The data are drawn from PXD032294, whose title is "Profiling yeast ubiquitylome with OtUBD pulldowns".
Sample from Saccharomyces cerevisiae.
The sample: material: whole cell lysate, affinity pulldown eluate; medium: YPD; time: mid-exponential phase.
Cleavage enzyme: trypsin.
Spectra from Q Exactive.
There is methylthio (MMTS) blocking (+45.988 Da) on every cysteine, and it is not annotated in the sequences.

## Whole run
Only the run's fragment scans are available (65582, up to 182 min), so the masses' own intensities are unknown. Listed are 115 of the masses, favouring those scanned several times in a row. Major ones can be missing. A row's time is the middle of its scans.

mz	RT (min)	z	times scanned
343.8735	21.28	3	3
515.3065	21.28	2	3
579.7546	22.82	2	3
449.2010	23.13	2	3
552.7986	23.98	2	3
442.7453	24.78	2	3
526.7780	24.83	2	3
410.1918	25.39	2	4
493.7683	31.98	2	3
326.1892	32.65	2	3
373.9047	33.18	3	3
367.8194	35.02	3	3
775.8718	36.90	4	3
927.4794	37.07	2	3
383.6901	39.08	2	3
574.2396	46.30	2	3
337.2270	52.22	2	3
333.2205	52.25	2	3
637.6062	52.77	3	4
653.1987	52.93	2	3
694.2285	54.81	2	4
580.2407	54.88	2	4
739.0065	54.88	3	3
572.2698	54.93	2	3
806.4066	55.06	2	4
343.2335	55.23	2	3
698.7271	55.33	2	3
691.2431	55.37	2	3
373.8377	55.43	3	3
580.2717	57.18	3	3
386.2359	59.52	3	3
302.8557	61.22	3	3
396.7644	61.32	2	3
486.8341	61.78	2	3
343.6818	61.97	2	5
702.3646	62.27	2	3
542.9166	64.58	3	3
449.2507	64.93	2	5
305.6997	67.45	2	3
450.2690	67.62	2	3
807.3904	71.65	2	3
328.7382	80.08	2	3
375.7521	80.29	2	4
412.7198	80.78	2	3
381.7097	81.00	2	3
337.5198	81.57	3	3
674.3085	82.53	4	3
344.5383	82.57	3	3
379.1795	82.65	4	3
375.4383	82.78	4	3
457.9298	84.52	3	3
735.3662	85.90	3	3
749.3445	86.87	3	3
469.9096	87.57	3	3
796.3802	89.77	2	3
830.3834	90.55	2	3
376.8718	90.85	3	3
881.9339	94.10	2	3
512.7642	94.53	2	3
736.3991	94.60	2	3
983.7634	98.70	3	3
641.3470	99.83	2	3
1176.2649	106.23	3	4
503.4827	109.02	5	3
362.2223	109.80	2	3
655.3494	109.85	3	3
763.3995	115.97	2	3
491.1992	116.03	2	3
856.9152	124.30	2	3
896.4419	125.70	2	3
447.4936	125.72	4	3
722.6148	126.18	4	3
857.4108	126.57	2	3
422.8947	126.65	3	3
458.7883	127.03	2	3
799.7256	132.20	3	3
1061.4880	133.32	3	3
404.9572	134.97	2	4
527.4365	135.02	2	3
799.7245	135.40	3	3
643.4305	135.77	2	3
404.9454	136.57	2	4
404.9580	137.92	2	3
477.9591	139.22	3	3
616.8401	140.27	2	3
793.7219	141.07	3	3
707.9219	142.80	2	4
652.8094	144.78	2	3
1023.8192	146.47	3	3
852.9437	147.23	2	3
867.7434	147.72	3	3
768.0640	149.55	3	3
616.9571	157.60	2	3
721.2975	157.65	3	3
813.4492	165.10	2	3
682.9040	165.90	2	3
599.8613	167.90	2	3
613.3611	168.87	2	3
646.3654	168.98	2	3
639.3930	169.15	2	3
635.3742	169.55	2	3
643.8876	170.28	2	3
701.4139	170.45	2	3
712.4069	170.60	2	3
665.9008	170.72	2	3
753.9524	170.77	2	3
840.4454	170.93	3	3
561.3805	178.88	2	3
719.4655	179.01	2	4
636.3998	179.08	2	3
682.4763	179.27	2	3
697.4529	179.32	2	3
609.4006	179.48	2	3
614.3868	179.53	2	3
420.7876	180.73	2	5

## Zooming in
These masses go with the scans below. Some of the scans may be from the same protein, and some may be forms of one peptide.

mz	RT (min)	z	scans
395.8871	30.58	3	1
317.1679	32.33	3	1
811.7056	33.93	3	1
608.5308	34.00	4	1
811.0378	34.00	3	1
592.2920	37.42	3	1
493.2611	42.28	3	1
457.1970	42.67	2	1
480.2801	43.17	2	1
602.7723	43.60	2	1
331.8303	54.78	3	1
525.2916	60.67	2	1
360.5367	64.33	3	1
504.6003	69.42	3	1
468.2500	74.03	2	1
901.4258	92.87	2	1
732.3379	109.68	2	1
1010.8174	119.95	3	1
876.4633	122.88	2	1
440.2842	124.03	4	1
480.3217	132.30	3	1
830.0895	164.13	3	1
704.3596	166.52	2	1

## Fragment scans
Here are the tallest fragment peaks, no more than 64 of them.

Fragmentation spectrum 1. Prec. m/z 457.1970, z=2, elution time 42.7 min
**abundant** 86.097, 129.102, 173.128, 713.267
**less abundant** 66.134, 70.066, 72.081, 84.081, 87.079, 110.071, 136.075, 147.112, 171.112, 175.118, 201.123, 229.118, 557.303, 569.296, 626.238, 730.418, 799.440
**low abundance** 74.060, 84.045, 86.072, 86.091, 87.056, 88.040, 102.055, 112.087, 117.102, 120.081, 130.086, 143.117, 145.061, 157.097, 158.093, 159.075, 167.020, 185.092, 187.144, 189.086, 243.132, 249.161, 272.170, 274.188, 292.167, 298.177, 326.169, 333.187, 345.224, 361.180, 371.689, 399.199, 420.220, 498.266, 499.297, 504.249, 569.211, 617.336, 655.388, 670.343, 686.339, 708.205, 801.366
Matched peaks: 175.118 [y(1)], 333.187 [y(3)], 420.220 [y(4)], 569.211 [y(5)], 626.238 [y(6)], 713.267 [y(7)], 201.123 [b(2)], 158.093 [y(1)-NH3], 173.128 [a(2)], 145.061 [int(SG)], 159.075 [int(SA)], 86.097 [immonium L/I], 112.087 [immonium R-NH3]
Sequence: SLSGCSASR 0.99

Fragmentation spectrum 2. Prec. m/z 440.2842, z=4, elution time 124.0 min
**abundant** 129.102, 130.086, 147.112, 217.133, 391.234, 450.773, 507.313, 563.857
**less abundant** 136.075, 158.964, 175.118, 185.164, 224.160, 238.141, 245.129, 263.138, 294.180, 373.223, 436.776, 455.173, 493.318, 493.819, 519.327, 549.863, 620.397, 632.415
Matched peaks: 147.112 [y(1)], 294.180 [y(2)], 391.234 [y(3)], 519.327 [y(4)], 632.415 [y(5)], 450.773 [b(7)^2], 507.313 [b(8)^2], 563.857 [b(9)^2], 620.397 [b(10)^2], 129.102 [y(1)-H2O], 130.086 [y(1)-NH3], 373.223 [y(3)-H2O], 217.133 [int(PF-CO)], 245.129 [int(PF)], 136.075 [immonium Y]
Sequence: YRRPLTLLLLKPFK 0.99

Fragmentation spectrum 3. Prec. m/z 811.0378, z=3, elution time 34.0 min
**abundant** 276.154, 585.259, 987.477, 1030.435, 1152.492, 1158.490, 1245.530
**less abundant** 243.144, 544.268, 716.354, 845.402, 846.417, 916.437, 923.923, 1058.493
Matched peaks: 276.154 [y(2)], 585.259 [y(5)], 1030.435 [y(9)], 1158.490 [y(11)], 1245.530 [y(12)], 243.144 [b(2)], 544.268 [b(5)], 716.354 [b(7)], 845.402 [b(8)], 916.437 [b(9)], 987.477 [b(10)], 1058.493 [b(11)], 923.923 [b(19)^2]
Sequence: KNDSVTAEAAAQSGASKDDHGDEK 0.99

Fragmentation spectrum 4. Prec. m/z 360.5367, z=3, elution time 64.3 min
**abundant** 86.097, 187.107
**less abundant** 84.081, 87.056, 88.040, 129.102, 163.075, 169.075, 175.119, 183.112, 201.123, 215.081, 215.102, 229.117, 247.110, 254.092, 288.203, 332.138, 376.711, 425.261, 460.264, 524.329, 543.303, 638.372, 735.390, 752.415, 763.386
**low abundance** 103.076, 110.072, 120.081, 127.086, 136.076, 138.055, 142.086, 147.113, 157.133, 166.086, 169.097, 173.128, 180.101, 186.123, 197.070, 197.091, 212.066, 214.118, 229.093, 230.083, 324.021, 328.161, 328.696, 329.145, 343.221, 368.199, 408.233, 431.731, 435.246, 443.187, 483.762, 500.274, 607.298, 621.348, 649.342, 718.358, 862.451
Matched peaks: 175.119 [y(1)], 288.203 [y(2)], 425.261 [y(3)], 524.329 [y(4)], 638.372 [y(5)], 752.415 [y(6)], 376.711 [y(6)^2], 483.762 [y(8)^2], 229.117 [b(2)], 408.233 [y(3)-NH3], 621.348 [y(5)-NH3], 735.390 [y(6)-NH3], 368.199 [y(6)-NH3^2], 201.123 [a(2)], 186.123 [int(VN-CO)], 187.107 [int(DV-CO)], 214.118 [int(VN)], 215.102 [int(DV)], 229.093 [int(NN)], 328.161 [int(VNN)], 329.145 [int(DVN)], 443.187 [int(DVNN)], 86.097 [immonium L/I], 87.056 [immonium N], 88.040 [immonium D], 110.072 [immonium H]
Sequence: LDVNNVHIR 0.99

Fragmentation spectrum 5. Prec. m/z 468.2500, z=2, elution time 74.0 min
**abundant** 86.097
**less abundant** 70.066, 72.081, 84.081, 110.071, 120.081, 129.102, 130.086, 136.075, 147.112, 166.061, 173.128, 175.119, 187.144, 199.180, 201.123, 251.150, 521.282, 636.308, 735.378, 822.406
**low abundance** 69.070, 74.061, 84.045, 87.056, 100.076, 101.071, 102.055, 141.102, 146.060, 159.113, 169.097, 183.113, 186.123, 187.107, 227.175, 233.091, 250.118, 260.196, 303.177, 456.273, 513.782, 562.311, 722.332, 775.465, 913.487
Matched peaks: 175.119 [y(1)], 303.177 [y(2)], 521.282 [y(4)], 636.308 [y(5)], 735.378 [y(6)], 822.406 [y(7)], 201.123 [b(2)], 183.113 [b(2)-H2O], 173.128 [a(2)], 159.113 [int(SV-CO)], 169.097 [int(SV-H2O)], 187.107 [int(SV)], 72.081 [immonium V], 84.045 [immonium Q-NH3], 86.097 [immonium L/I], 101.071 [immonium Q], 120.081 [immonium F]
Sequence: ISVDAFQR 0.99

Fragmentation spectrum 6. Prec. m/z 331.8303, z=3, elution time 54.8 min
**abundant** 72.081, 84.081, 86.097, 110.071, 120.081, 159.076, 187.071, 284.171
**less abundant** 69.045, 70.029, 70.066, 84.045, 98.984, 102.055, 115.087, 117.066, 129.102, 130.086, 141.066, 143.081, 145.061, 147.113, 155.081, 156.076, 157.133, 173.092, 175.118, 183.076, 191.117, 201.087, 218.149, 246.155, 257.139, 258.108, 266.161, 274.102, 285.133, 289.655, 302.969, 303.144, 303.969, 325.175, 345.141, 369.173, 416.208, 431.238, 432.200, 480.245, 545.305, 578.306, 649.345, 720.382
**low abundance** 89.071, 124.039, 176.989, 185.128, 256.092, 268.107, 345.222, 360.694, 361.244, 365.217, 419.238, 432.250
Matched peaks: 147.113 [y(1)], 284.171 [y(2)], 431.238 [y(3)], 578.306 [y(4)], 289.655 [y(4)^2], 649.345 [y(5)], 325.175 [y(5)^2], 720.382 [y(6)], 360.694 [y(6)^2], 145.061 [b(2)], 274.102 [b(3)], 345.141 [b(4)], 129.102 [y(1)-H2O], 130.086 [y(1)-NH3], 266.161 [y(2)-H2O], 416.208 [y(7)-H2O^2], 256.092 [b(3)-H2O], 117.066 [a(2)], 115.087 [int(AA-CO)], 143.081 [int(AA)], 159.076 [int(GE-CO)], 173.092 [int(EA-CO)], 183.076 [int(EA-H2O)], 187.071 [int(GE)], 201.087 [int(EA)], 257.139 [int(FH-CO)], 258.108 [int(GEA)], 285.133 [int(FH)], 432.200 [int(FFH)], 84.045 [immonium E-H2O], 84.081 [immonium K-NH3], 102.055 [immonium E], 110.071 [immonium H], 120.081 [immonium F]
Sequence: SGEAAFFHK 0.99

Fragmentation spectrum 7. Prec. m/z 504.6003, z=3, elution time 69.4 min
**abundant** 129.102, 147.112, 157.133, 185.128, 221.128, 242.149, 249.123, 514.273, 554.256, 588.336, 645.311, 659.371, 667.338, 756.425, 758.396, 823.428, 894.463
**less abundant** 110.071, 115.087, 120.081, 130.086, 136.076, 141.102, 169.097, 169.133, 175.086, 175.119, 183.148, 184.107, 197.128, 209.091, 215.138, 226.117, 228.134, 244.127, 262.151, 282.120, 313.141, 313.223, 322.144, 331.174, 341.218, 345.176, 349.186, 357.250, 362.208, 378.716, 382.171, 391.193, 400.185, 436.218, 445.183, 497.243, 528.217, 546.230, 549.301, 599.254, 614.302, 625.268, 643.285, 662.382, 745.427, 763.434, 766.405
Matched peaks: 147.112 [y(1)], 357.250 [y(3)], 588.336 [y(6)], 659.371 [y(7)], 756.425 [y(8)], 378.716 [y(8)^2], 282.120 [b(3)], 445.183 [b(4)], 546.230 [b(5)], 643.285 [b(6)], 322.144 [b(6)^2], 129.102 [y(1)-H2O], 130.086 [y(1)-NH3], 528.217 [b(5)-H2O], 625.268 [b(6)-H2O], 313.141 [b(6)-H2O^2], 226.117 [int(PAG)], 400.185 [int(PAGSS)], 110.071 [immonium H], 136.076 [immonium Y]
Sequence: SGHYTPIPAGSSPLK 0.99

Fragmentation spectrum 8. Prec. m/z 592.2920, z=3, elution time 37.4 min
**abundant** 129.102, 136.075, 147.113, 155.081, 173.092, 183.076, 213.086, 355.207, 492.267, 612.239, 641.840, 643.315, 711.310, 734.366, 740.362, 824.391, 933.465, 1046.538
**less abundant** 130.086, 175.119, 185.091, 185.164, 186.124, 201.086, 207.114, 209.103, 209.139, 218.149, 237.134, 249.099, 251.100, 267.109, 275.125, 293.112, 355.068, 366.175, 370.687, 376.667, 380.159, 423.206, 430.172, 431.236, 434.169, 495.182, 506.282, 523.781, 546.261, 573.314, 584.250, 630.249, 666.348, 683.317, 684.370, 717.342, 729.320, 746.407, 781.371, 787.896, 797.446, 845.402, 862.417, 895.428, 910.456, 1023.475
Matched peaks: 147.113 [y(1)], 218.149 [y(2)], 355.207 [y(3)], 492.267 [y(4)], 734.366 [y(6)], 862.417 [y(7)], 933.465 [y(8)], 1046.538 [y(9)], 523.781 [y(9)^2], 573.314 [y(10)^2], 641.840 [y(11)^2], 787.896 [y(13)^2], 201.086 [b(2)], 630.249 [b(5)], 729.320 [b(6)], 129.102 [y(1)-H2O], 130.086 [y(1)-NH3], 717.342 [y(6)-NH3], 845.402 [y(7)-NH3], 423.206 [y(7)-NH3^2], 183.076 [b(2)-H2O], 612.239 [b(5)-H2O], 711.310 [b(6)-H2O], 824.391 [b(7)-H2O], 895.428 [b(8)-H2O], 1023.475 [b(9)-H2O], 173.092 [a(2)], 209.103 [int(HA)], 209.139 [int(HV-CO)], 237.134 [int(HV)], 249.099 [int(EH-H2O)], 267.109 [int(EH)], 275.125 [int(HH)], 293.112 [int(YE)], 366.175 [int(EHV)], 430.172 [int(YEH)], 136.075 [immonium Y]
Sequence: EAYEHVLAQNQHHAK 0.99

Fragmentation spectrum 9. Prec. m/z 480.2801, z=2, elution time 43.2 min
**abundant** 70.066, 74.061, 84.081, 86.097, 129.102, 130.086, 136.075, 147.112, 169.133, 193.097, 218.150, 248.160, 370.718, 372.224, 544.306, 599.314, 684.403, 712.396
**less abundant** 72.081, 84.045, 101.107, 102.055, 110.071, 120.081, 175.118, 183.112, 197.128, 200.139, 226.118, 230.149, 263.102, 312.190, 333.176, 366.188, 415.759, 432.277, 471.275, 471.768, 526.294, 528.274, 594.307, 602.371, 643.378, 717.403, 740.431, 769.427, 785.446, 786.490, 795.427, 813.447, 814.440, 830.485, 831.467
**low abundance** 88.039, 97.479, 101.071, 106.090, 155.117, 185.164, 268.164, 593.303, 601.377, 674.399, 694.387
Matched peaks: 147.112 [y(1)], 248.160 [y(2)], 432.277 [y(4)], 674.399 [y(6)], 415.759 [y(7)^2], 528.274 [b(4)], 599.314 [b(5)], 712.396 [b(6)], 813.447 [b(7)], 129.102 [y(1)-H2O], 130.086 [y(1)-NH3], 230.149 [y(2)-H2O], 694.387 [b(6)-H2O], 795.427 [b(7)-H2O], 102.055 [a(1)], 684.403 [a(6)], 785.446 [a(7)], 471.275 [parent-H2O^2], 471.768 [parent-NH3^2], 74.061 [immonium T], 84.045 [immonium E-H2O], 84.081 [immonium K-NH3], 86.097 [immonium L/I], 101.107 [immonium K]
Sequence: ERLEALTK 0.99
Probable second peptide in the scan: GYPVATPQK (2+, m/z 480.76): 372.224 [y(3)], 544.306 [y(5)], 643.378 [y(6)], 740.431 [y(7)]

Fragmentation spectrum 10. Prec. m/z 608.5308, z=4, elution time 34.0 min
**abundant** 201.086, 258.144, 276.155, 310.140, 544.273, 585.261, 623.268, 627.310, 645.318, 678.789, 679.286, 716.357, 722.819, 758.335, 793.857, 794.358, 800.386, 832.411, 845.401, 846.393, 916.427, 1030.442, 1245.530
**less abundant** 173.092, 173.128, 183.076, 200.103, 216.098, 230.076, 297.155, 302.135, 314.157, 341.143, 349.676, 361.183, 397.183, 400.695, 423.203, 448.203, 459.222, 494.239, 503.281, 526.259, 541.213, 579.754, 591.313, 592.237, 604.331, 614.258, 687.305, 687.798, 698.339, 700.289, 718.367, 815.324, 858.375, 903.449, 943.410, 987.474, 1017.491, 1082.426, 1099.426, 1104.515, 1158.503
Same neutral mass as scan 3, at another charge and at about the same time. Shared peaks include scan 3's b(7), b(8), b(10), y(2), y(5), y(9), y(11) and y(12).
Matched peaks: 276.155 [y(2)], 448.203 [y(4)], 585.261 [y(5)], 700.289 [y(6)], 815.324 [y(7)], 943.410 [y(8)], 1030.442 [y(9)], 1158.503 [y(11)], 579.754 [y(11)^2], 1245.530 [y(12)], 623.268 [y(12)^2], 687.305 [y(13)^2], 722.819 [y(14)^2], 758.335 [y(15)^2], 793.857 [y(16)^2], 858.375 [y(17)^2], 544.273 [b(5)], 645.318 [b(6)], 716.357 [b(7)], 845.401 [b(8)], 423.203 [b(8)^2], 987.474 [b(10)], 494.239 [b(10)^2], 258.144 [y(2)-H2O], 614.258 [y(12)-H2O^2], 678.789 [y(13)-NH3^2], 341.143 [b(3)-NH3], 526.259 [b(5)-H2O], 627.310 [b(6)-H2O], 314.157 [b(6)-H2O^2], 698.339 [b(7)-H2O], 349.676 [b(7)-H2O^2], 800.386 [b(17)-NH3^2], 173.092 [int(TA)], 183.076 [int(AE-H2O)], 200.103 [int(AQ)], 201.086 [int(AE)], 216.098 [int(QS)], 230.076 [int(ND)], 302.135 [int(DSV)], 679.286 [y(13)-NH3^2 M+1], 794.358 [y(16)^2 M+1]
Sequence: KNDSVTAEAAAQSGASKDDHGDEK 0.99

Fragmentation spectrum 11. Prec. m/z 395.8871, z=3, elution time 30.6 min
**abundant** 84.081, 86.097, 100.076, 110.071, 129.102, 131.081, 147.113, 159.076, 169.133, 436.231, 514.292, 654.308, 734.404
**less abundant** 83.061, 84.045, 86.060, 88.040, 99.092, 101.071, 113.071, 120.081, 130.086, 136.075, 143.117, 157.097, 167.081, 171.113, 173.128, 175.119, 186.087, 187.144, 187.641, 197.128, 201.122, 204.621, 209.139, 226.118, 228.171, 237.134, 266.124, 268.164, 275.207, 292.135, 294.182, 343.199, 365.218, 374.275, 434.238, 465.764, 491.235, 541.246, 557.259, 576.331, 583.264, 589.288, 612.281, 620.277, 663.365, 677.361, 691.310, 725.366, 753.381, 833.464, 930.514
Matched peaks: 147.113 [y(1)], 275.207 [y(2)], 374.275 [y(3)], 187.641 [y(3)^2], 576.331 [y(5)], 663.365 [y(6)], 734.404 [y(7)], 833.464 [y(8)], 930.514 [y(9)], 465.764 [y(9)^2], 514.292 [y(10)^2], 343.199 [y(10)^3], 159.076 [b(2)], 129.102 [y(1)-H2O], 130.086 [y(1)-NH3], 434.238 [b(5)-H2O], 131.081 [a(2)], 268.164 [int(PVA)], 294.182 [int(PPV)], 365.218 [int(PPVA)], 84.081 [immonium K-NH3], 88.040 [immonium D]
Sequence: ASPPVASSDVKK 0.99

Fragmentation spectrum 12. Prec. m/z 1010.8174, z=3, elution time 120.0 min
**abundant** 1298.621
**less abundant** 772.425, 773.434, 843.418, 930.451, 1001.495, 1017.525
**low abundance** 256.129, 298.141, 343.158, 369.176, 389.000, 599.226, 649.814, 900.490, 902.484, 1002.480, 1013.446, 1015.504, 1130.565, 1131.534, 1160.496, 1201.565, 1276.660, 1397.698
Matched peaks: 843.418 [y(7)], 930.451 [y(8)], 1001.495 [y(9)], 1201.565 [y(11)], 1298.621 [y(12)], 649.814 [y(12)^2], 1397.698 [y(13)], 1160.496 [b(11)], 1013.446 [b(10)-H2O], 256.129 [int(ASP)], 298.141 [int(PAE)], 369.176 [int(PAEA)]
Sequence: ANDQSTAETIELSTATVPAEASPVEDEVR 0.90

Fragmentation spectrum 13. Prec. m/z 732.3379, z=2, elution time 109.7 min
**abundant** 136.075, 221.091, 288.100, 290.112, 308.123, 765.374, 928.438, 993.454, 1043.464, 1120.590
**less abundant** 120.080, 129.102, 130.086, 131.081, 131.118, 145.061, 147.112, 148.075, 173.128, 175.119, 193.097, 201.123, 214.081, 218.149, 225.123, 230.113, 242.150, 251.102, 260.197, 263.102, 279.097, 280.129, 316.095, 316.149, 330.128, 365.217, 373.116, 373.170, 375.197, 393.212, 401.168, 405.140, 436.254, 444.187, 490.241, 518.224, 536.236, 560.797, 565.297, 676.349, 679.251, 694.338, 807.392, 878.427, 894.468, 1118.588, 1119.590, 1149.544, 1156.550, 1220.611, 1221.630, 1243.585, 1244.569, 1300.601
Matched peaks: 147.112 [y(1)], 218.149 [y(2)], 365.217 [y(3)], 436.254 [y(4)], 565.297 [y(5)], 694.338 [y(6)], 765.374 [y(7)], 928.438 [y(8)], 1043.464 [y(9)], 1156.550 [y(10)], 1243.585 [y(11)], 1300.601 [y(12)], 221.091 [b(2)], 308.123 [b(3)], 536.236 [b(5)], 129.102 [y(1)-H2O], 130.086 [y(1)-NH3], 201.123 [y(2)-NH3], 290.112 [b(3)-H2O], 518.224 [b(5)-H2O], 193.097 [a(2)], 280.129 [a(3)], 145.061 [int(GS)], 251.102 [int(DY-CO)], 279.097 [int(DY)], 316.149 [int(SLD)], 330.128 [int(AEE)], 373.170 [int(GSLD)], 401.168 [int(AEEA)], 120.080 [immonium F], 136.075 [immonium Y]
Sequence: YGSLDYAEEAFAK 0.99

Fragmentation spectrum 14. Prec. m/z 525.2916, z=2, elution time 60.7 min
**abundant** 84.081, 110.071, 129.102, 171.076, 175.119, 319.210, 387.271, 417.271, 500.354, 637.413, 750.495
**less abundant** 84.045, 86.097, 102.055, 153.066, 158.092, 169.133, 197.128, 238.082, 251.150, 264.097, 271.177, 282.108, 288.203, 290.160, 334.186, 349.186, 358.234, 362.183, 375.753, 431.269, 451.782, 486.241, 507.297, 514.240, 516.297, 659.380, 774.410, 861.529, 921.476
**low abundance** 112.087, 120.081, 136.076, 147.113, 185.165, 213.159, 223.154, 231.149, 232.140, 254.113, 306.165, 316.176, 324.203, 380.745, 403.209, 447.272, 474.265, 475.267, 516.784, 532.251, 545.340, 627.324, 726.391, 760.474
Matched peaks: 175.119 [y(1)], 232.140 [y(2)], 545.340 [y(5)], 659.380 [y(6)], 774.410 [y(7)], 921.476 [y(8)], 158.092 [y(1)-NH3], 84.081 [immonium K-NH3], 86.097 [immonium L/I], 112.087 [immonium R-NH3], 120.081 [immonium F]
Sequence: KFDNSLIGR 0.90

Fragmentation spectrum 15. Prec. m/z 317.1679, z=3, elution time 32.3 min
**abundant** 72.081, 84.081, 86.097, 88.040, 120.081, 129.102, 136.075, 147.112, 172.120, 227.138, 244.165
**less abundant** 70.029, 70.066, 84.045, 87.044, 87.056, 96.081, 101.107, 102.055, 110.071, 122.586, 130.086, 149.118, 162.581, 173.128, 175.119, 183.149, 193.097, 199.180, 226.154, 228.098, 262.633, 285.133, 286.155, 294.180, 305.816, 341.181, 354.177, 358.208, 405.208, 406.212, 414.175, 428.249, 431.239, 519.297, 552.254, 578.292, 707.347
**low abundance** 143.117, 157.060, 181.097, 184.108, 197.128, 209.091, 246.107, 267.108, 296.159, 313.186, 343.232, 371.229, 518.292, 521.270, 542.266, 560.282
Matched peaks: 147.112 [y(1)], 294.180 [y(2)], 431.239 [y(3)], 560.282 [y(4)], 707.347 [y(5)], 354.177 [y(5)^2], 129.102 [y(1)-H2O], 130.086 [y(1)-NH3], 542.266 [y(4)-H2O], 87.056 [a(1)], 84.045 [immonium E-H2O], 84.081 [immonium K-NH3], 101.107 [immonium K], 102.055 [immonium E], 110.071 [immonium H], 120.081 [immonium F]
Sequence: NKFEHFK 0.99

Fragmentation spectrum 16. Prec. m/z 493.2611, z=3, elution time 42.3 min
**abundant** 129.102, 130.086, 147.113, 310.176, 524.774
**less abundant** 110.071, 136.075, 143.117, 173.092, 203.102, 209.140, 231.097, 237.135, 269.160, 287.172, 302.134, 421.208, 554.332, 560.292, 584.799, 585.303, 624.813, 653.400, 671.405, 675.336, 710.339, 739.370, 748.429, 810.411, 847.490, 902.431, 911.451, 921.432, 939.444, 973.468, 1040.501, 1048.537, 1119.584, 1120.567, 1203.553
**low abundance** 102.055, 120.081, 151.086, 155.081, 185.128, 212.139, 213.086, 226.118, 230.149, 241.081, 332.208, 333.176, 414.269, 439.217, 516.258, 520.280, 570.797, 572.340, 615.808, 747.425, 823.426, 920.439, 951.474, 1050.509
Matched peaks: 147.113 [y(1)], 310.176 [y(2)], 439.217 [y(3)], 710.339 [y(5)], 823.426 [y(6)], 1048.537 [y(8)], 524.774 [y(8)^2], 1119.584 [y(9)], 560.292 [y(9)^2], 624.813 [y(10)^2], 675.336 [y(11)^2], 230.149 [b(2)], 520.280 [b(9)^2], 584.799 [b(10)^2], 129.102 [y(1)-H2O], 130.086 [y(1)-NH3], 421.208 [y(3)-H2O], 516.258 [y(8)-NH3^2], 615.808 [y(10)-H2O^2], 212.139 [b(2)-H2O], 203.102 [int(TE-CO)], 213.086 [int(TE-H2O)], 226.118 [int(PQ)], 231.097 [int(TE)], 302.134 [int(TEA)], 739.370 [int(PQLRDE)], 102.055 [immonium E], 136.075 [immonium Y], 585.303 [b(10)^2 M+1]
Sequence: KTEAPQLRDEYK 0.99

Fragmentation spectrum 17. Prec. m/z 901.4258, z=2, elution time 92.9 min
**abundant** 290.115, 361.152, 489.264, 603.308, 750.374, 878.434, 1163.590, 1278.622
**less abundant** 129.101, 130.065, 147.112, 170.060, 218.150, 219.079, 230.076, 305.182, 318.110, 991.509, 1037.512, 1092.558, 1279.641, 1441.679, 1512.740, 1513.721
Matched peaks: 147.112 [y(1)], 218.150 [y(2)], 305.182 [y(3)], 489.264 [y(5)], 603.308 [y(6)], 750.374 [y(7)], 878.434 [y(8)], 991.509 [y(9)], 1092.558 [y(10)], 1163.590 [y(11)], 1278.622 [y(12)], 1441.679 [y(13)], 1512.740 [y(14)], 290.115 [b(3)], 361.152 [b(4)], 129.101 [y(1)-H2O], 219.079 [int(AM(+15.99))]
Sequence: AAM(+15.99)AYDATLQFNPSSAK 0.99

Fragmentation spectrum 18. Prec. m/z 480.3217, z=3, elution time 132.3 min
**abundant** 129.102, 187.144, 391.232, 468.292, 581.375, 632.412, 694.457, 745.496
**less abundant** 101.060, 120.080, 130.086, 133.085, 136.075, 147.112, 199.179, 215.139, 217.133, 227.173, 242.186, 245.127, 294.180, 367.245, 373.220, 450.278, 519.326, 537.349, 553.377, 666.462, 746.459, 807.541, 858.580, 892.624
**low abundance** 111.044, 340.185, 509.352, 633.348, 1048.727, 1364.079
Relative to scan 2, this peptide measures about 319.16 Da lighter. The peaks in common include scan 2's y(1), y(2), y(3), y(4) and y(5).
Matched peaks: 147.112 [y(1)], 294.180 [y(2)], 391.232 [y(3)], 519.326 [y(4)], 632.412 [y(5)], 745.496 [y(6)], 858.580 [y(7)], 367.245 [b(3)], 468.292 [b(4)], 581.375 [b(5)], 694.457 [b(6)], 807.541 [b(7)], 1048.727 [b(9)], 129.102 [y(1)-H2O], 130.086 [y(1)-NH3], 373.220 [y(3)-H2O], 450.278 [b(4)-H2O], 553.377 [a(5)], 666.462 [a(6)], 187.144 [int(LT-CO)], 199.179 [int(LL-CO)], 215.139 [int(LT)], 217.133 [int(PF-CO)], 227.173 [int(LL)], 242.186 [int(LK)], 245.127 [int(PF)], 120.080 [immonium F]
Sequence: RPLTLLLLKPFK 0.99

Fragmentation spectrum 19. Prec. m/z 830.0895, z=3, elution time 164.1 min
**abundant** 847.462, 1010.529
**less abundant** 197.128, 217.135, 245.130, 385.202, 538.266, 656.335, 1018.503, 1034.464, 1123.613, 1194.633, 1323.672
Matched peaks: 538.266 [y(4)], 847.462 [y(7)], 1010.529 [y(8)], 1123.613 [y(9)], 1194.633 [y(10)], 1323.672 [y(11)], 656.335 [b(5)], 1018.503 [b(8)], 197.128 [int(PV)]
Sequence: QREEIYQAFEAIYPVLSEFR 0.90

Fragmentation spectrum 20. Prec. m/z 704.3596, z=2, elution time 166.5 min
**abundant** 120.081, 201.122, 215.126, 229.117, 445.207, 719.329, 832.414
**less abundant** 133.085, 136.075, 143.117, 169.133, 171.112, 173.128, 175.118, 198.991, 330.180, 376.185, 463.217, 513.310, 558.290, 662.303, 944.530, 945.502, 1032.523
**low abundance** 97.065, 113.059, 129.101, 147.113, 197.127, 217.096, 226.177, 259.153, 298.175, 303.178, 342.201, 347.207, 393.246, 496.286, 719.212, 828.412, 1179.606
Matched peaks: 175.118 [y(1)], 513.310 [y(5)], 662.303 [y(6)], 719.329 [y(7)], 832.414 [y(8)], 945.502 [y(9)], 1032.523 [y(10)], 1179.606 [y(11)], 229.117 [b(2)], 376.185 [b(3)], 463.217 [b(4)], 496.286 [y(5)-NH3], 445.207 [b(4)-H2O], 558.290 [b(5)-H2O], 201.122 [a(2)], 143.117 [int(LG-CO)], 171.112 [int(LG)], 120.081 [immonium F]
Sequence: DLFSILGCPAGLR 0.99

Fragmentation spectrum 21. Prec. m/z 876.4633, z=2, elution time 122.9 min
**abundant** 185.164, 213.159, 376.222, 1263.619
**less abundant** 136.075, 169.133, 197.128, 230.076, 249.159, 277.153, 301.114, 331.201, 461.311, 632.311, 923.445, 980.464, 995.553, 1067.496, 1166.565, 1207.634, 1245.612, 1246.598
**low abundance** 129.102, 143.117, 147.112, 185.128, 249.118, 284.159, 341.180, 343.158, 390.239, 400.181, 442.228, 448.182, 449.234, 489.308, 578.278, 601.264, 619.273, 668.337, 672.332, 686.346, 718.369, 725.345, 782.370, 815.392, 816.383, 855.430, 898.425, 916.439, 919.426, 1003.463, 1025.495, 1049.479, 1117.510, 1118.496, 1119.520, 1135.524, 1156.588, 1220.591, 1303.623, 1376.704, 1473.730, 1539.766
Matched peaks: 147.112 [y(1)], 449.234 [y(4)], 578.278 [y(5)], 725.345 [y(6)], 923.445 [y(8)], 980.464 [y(9)], 1067.496 [y(10)], 1166.565 [y(11)], 1263.619 [y(12)], 632.311 [y(12)^2], 1376.704 [y(13)], 1539.766 [y(14)], 213.159 [b(2)], 376.222 [b(3)], 489.308 [b(4)], 129.102 [y(1)-H2O], 1049.479 [y(10)-H2O], 1245.612 [y(12)-H2O], 1246.598 [y(12)-NH3], 185.164 [a(2)], 461.311 [a(4)], 169.133 [int(PV-CO)], 197.128 [int(PV)], 249.159 [int(IY-CO)], 277.153 [int(IY)], 284.159 [int(PVS)], 341.180 [int(PVSG)], 343.158 [int(SGPT)], 390.239 [int(IYI)], 136.075 [immonium Y]
Sequence: VIYIPVSGPTFETSNK 0.99

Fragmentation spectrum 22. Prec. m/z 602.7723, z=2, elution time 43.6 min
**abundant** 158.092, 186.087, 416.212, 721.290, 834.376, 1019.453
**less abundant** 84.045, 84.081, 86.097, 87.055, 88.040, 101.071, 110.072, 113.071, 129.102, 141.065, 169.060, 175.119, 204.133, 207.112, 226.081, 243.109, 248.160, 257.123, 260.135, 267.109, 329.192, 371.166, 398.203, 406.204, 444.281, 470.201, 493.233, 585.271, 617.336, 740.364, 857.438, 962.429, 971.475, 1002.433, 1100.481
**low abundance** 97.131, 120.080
Matched peaks: 175.119 [y(1)], 834.376 [y(7)], 962.429 [y(8)], 1019.453 [y(9)], 186.087 [b(2)], 243.109 [b(3)], 371.166 [b(4)], 1002.433 [y(9)-NH3], 169.060 [b(2)-NH3], 226.081 [b(3)-NH3], 158.092 [a(2)], 84.045 [immonium Q-NH3], 87.055 [immonium N], 101.071 [immonium Q], 110.072 [immonium H]
Sequence: ANGQVHATDNR with a sodium ion in place of a proton (+21.982 Da) (unlocalised) 0.35 or anything else 0.65

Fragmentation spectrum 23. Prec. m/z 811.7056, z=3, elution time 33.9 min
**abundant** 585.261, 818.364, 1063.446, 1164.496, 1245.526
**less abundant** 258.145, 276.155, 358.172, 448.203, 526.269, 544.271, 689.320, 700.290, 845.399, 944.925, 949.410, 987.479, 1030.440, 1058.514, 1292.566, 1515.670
Matched peaks: 276.155 [y(2)], 448.203 [y(4)], 585.261 [y(5)], 700.290 [y(6)], 1030.440 [y(9)], 1245.526 [y(12)], 1515.670 [y(15)], 358.172 [b(3)], 544.271 [b(5)], 845.399 [b(8)], 987.479 [b(10)], 1058.514 [b(11)], 258.145 [y(2)-H2O]
Sequence: KNDSVTAEAAAQSGASKDDHGDEK isolated at M+2 0.99

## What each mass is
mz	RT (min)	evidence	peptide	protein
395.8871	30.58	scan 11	ASPPVASSDVKK	YET3
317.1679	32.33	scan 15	NKFEHFK	YBR056W
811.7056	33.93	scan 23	KNDSVTAEAAAQSGASKDDHGDEK isolated at M+2	YET3
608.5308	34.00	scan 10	KNDSVTAEAAAQSGASKDDHGDEK	YET3
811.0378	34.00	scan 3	KNDSVTAEAAAQSGASKDDHGDEK	YET3
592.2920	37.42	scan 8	EAYEHVLAQNQHHAK	CYC8
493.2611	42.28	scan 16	KTEAPQLRDEYK	YCK1
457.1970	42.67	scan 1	SLSGCSASR	YHR131C
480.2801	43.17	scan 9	ERLEALTK	CYC8
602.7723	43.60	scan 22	ANGQVHATDNR and a sodium ion in place of a proton (+21.982 Da), position not fixed by the fragments (only a guess)	KAE1, if the peptide is right
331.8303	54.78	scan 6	SGEAAFFHK	YBR056W
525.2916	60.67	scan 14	KFDNSLIGR	YBR056W
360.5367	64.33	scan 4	LDVNNVHIR	CYC8
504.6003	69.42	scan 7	SGHYTPIPAGSSPLK	CBF5
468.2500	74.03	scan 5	ISVDAFQR	UBA4
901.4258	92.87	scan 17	AAM(+15.99)AYDATLQFNPSSAK	CYC8
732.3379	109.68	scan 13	YGSLDYAEEAFAK	CYC8
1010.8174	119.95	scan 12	ANDQSTAETIELSTATVPAEASPVEDEVR	CYC8
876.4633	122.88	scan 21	VIYIPVSGPTFETSNK	YHR131C
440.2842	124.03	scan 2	YRRPLTLLLLKPFK	YET3
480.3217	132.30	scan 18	RPLTLLLLKPFK	YET3
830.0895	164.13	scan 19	QREEIYQAFEAIYPVLSEFR	SPT15
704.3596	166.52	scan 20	DLFSILGCPAGLR	FDC1

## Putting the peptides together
- Scans 1 and 21: 2 peptides of PH domain-containing protein YHR131C (YHR131C, P38835). These scans cover residues 423-431 and 737-752 of its 850 residues.
- Scans 2, 3, 10, 11, 18 and 23: 4 peptides of Endoplasmic reticulum transmembrane protein 3 (YET3, Q07451). These scans cover residues 30-43 and 139-173 of its 203 residues.
- Scans 4, 8, 9, 12, 13 and 17: 6 peptides of General transcriptional corepressor CYC8 (CYC8, P14922). These scans cover residues 65-81, 163-175, 245-259, 394-410 and 845-873 of its 966 residues.
- Scans 6, 14 and 15: 3 peptides of Uncharacterized glycosyl hydrolase YBR056W (YBR056W, P38081). These scans cover residues 7-13, 194-202 and 454-462 of its 501 residues.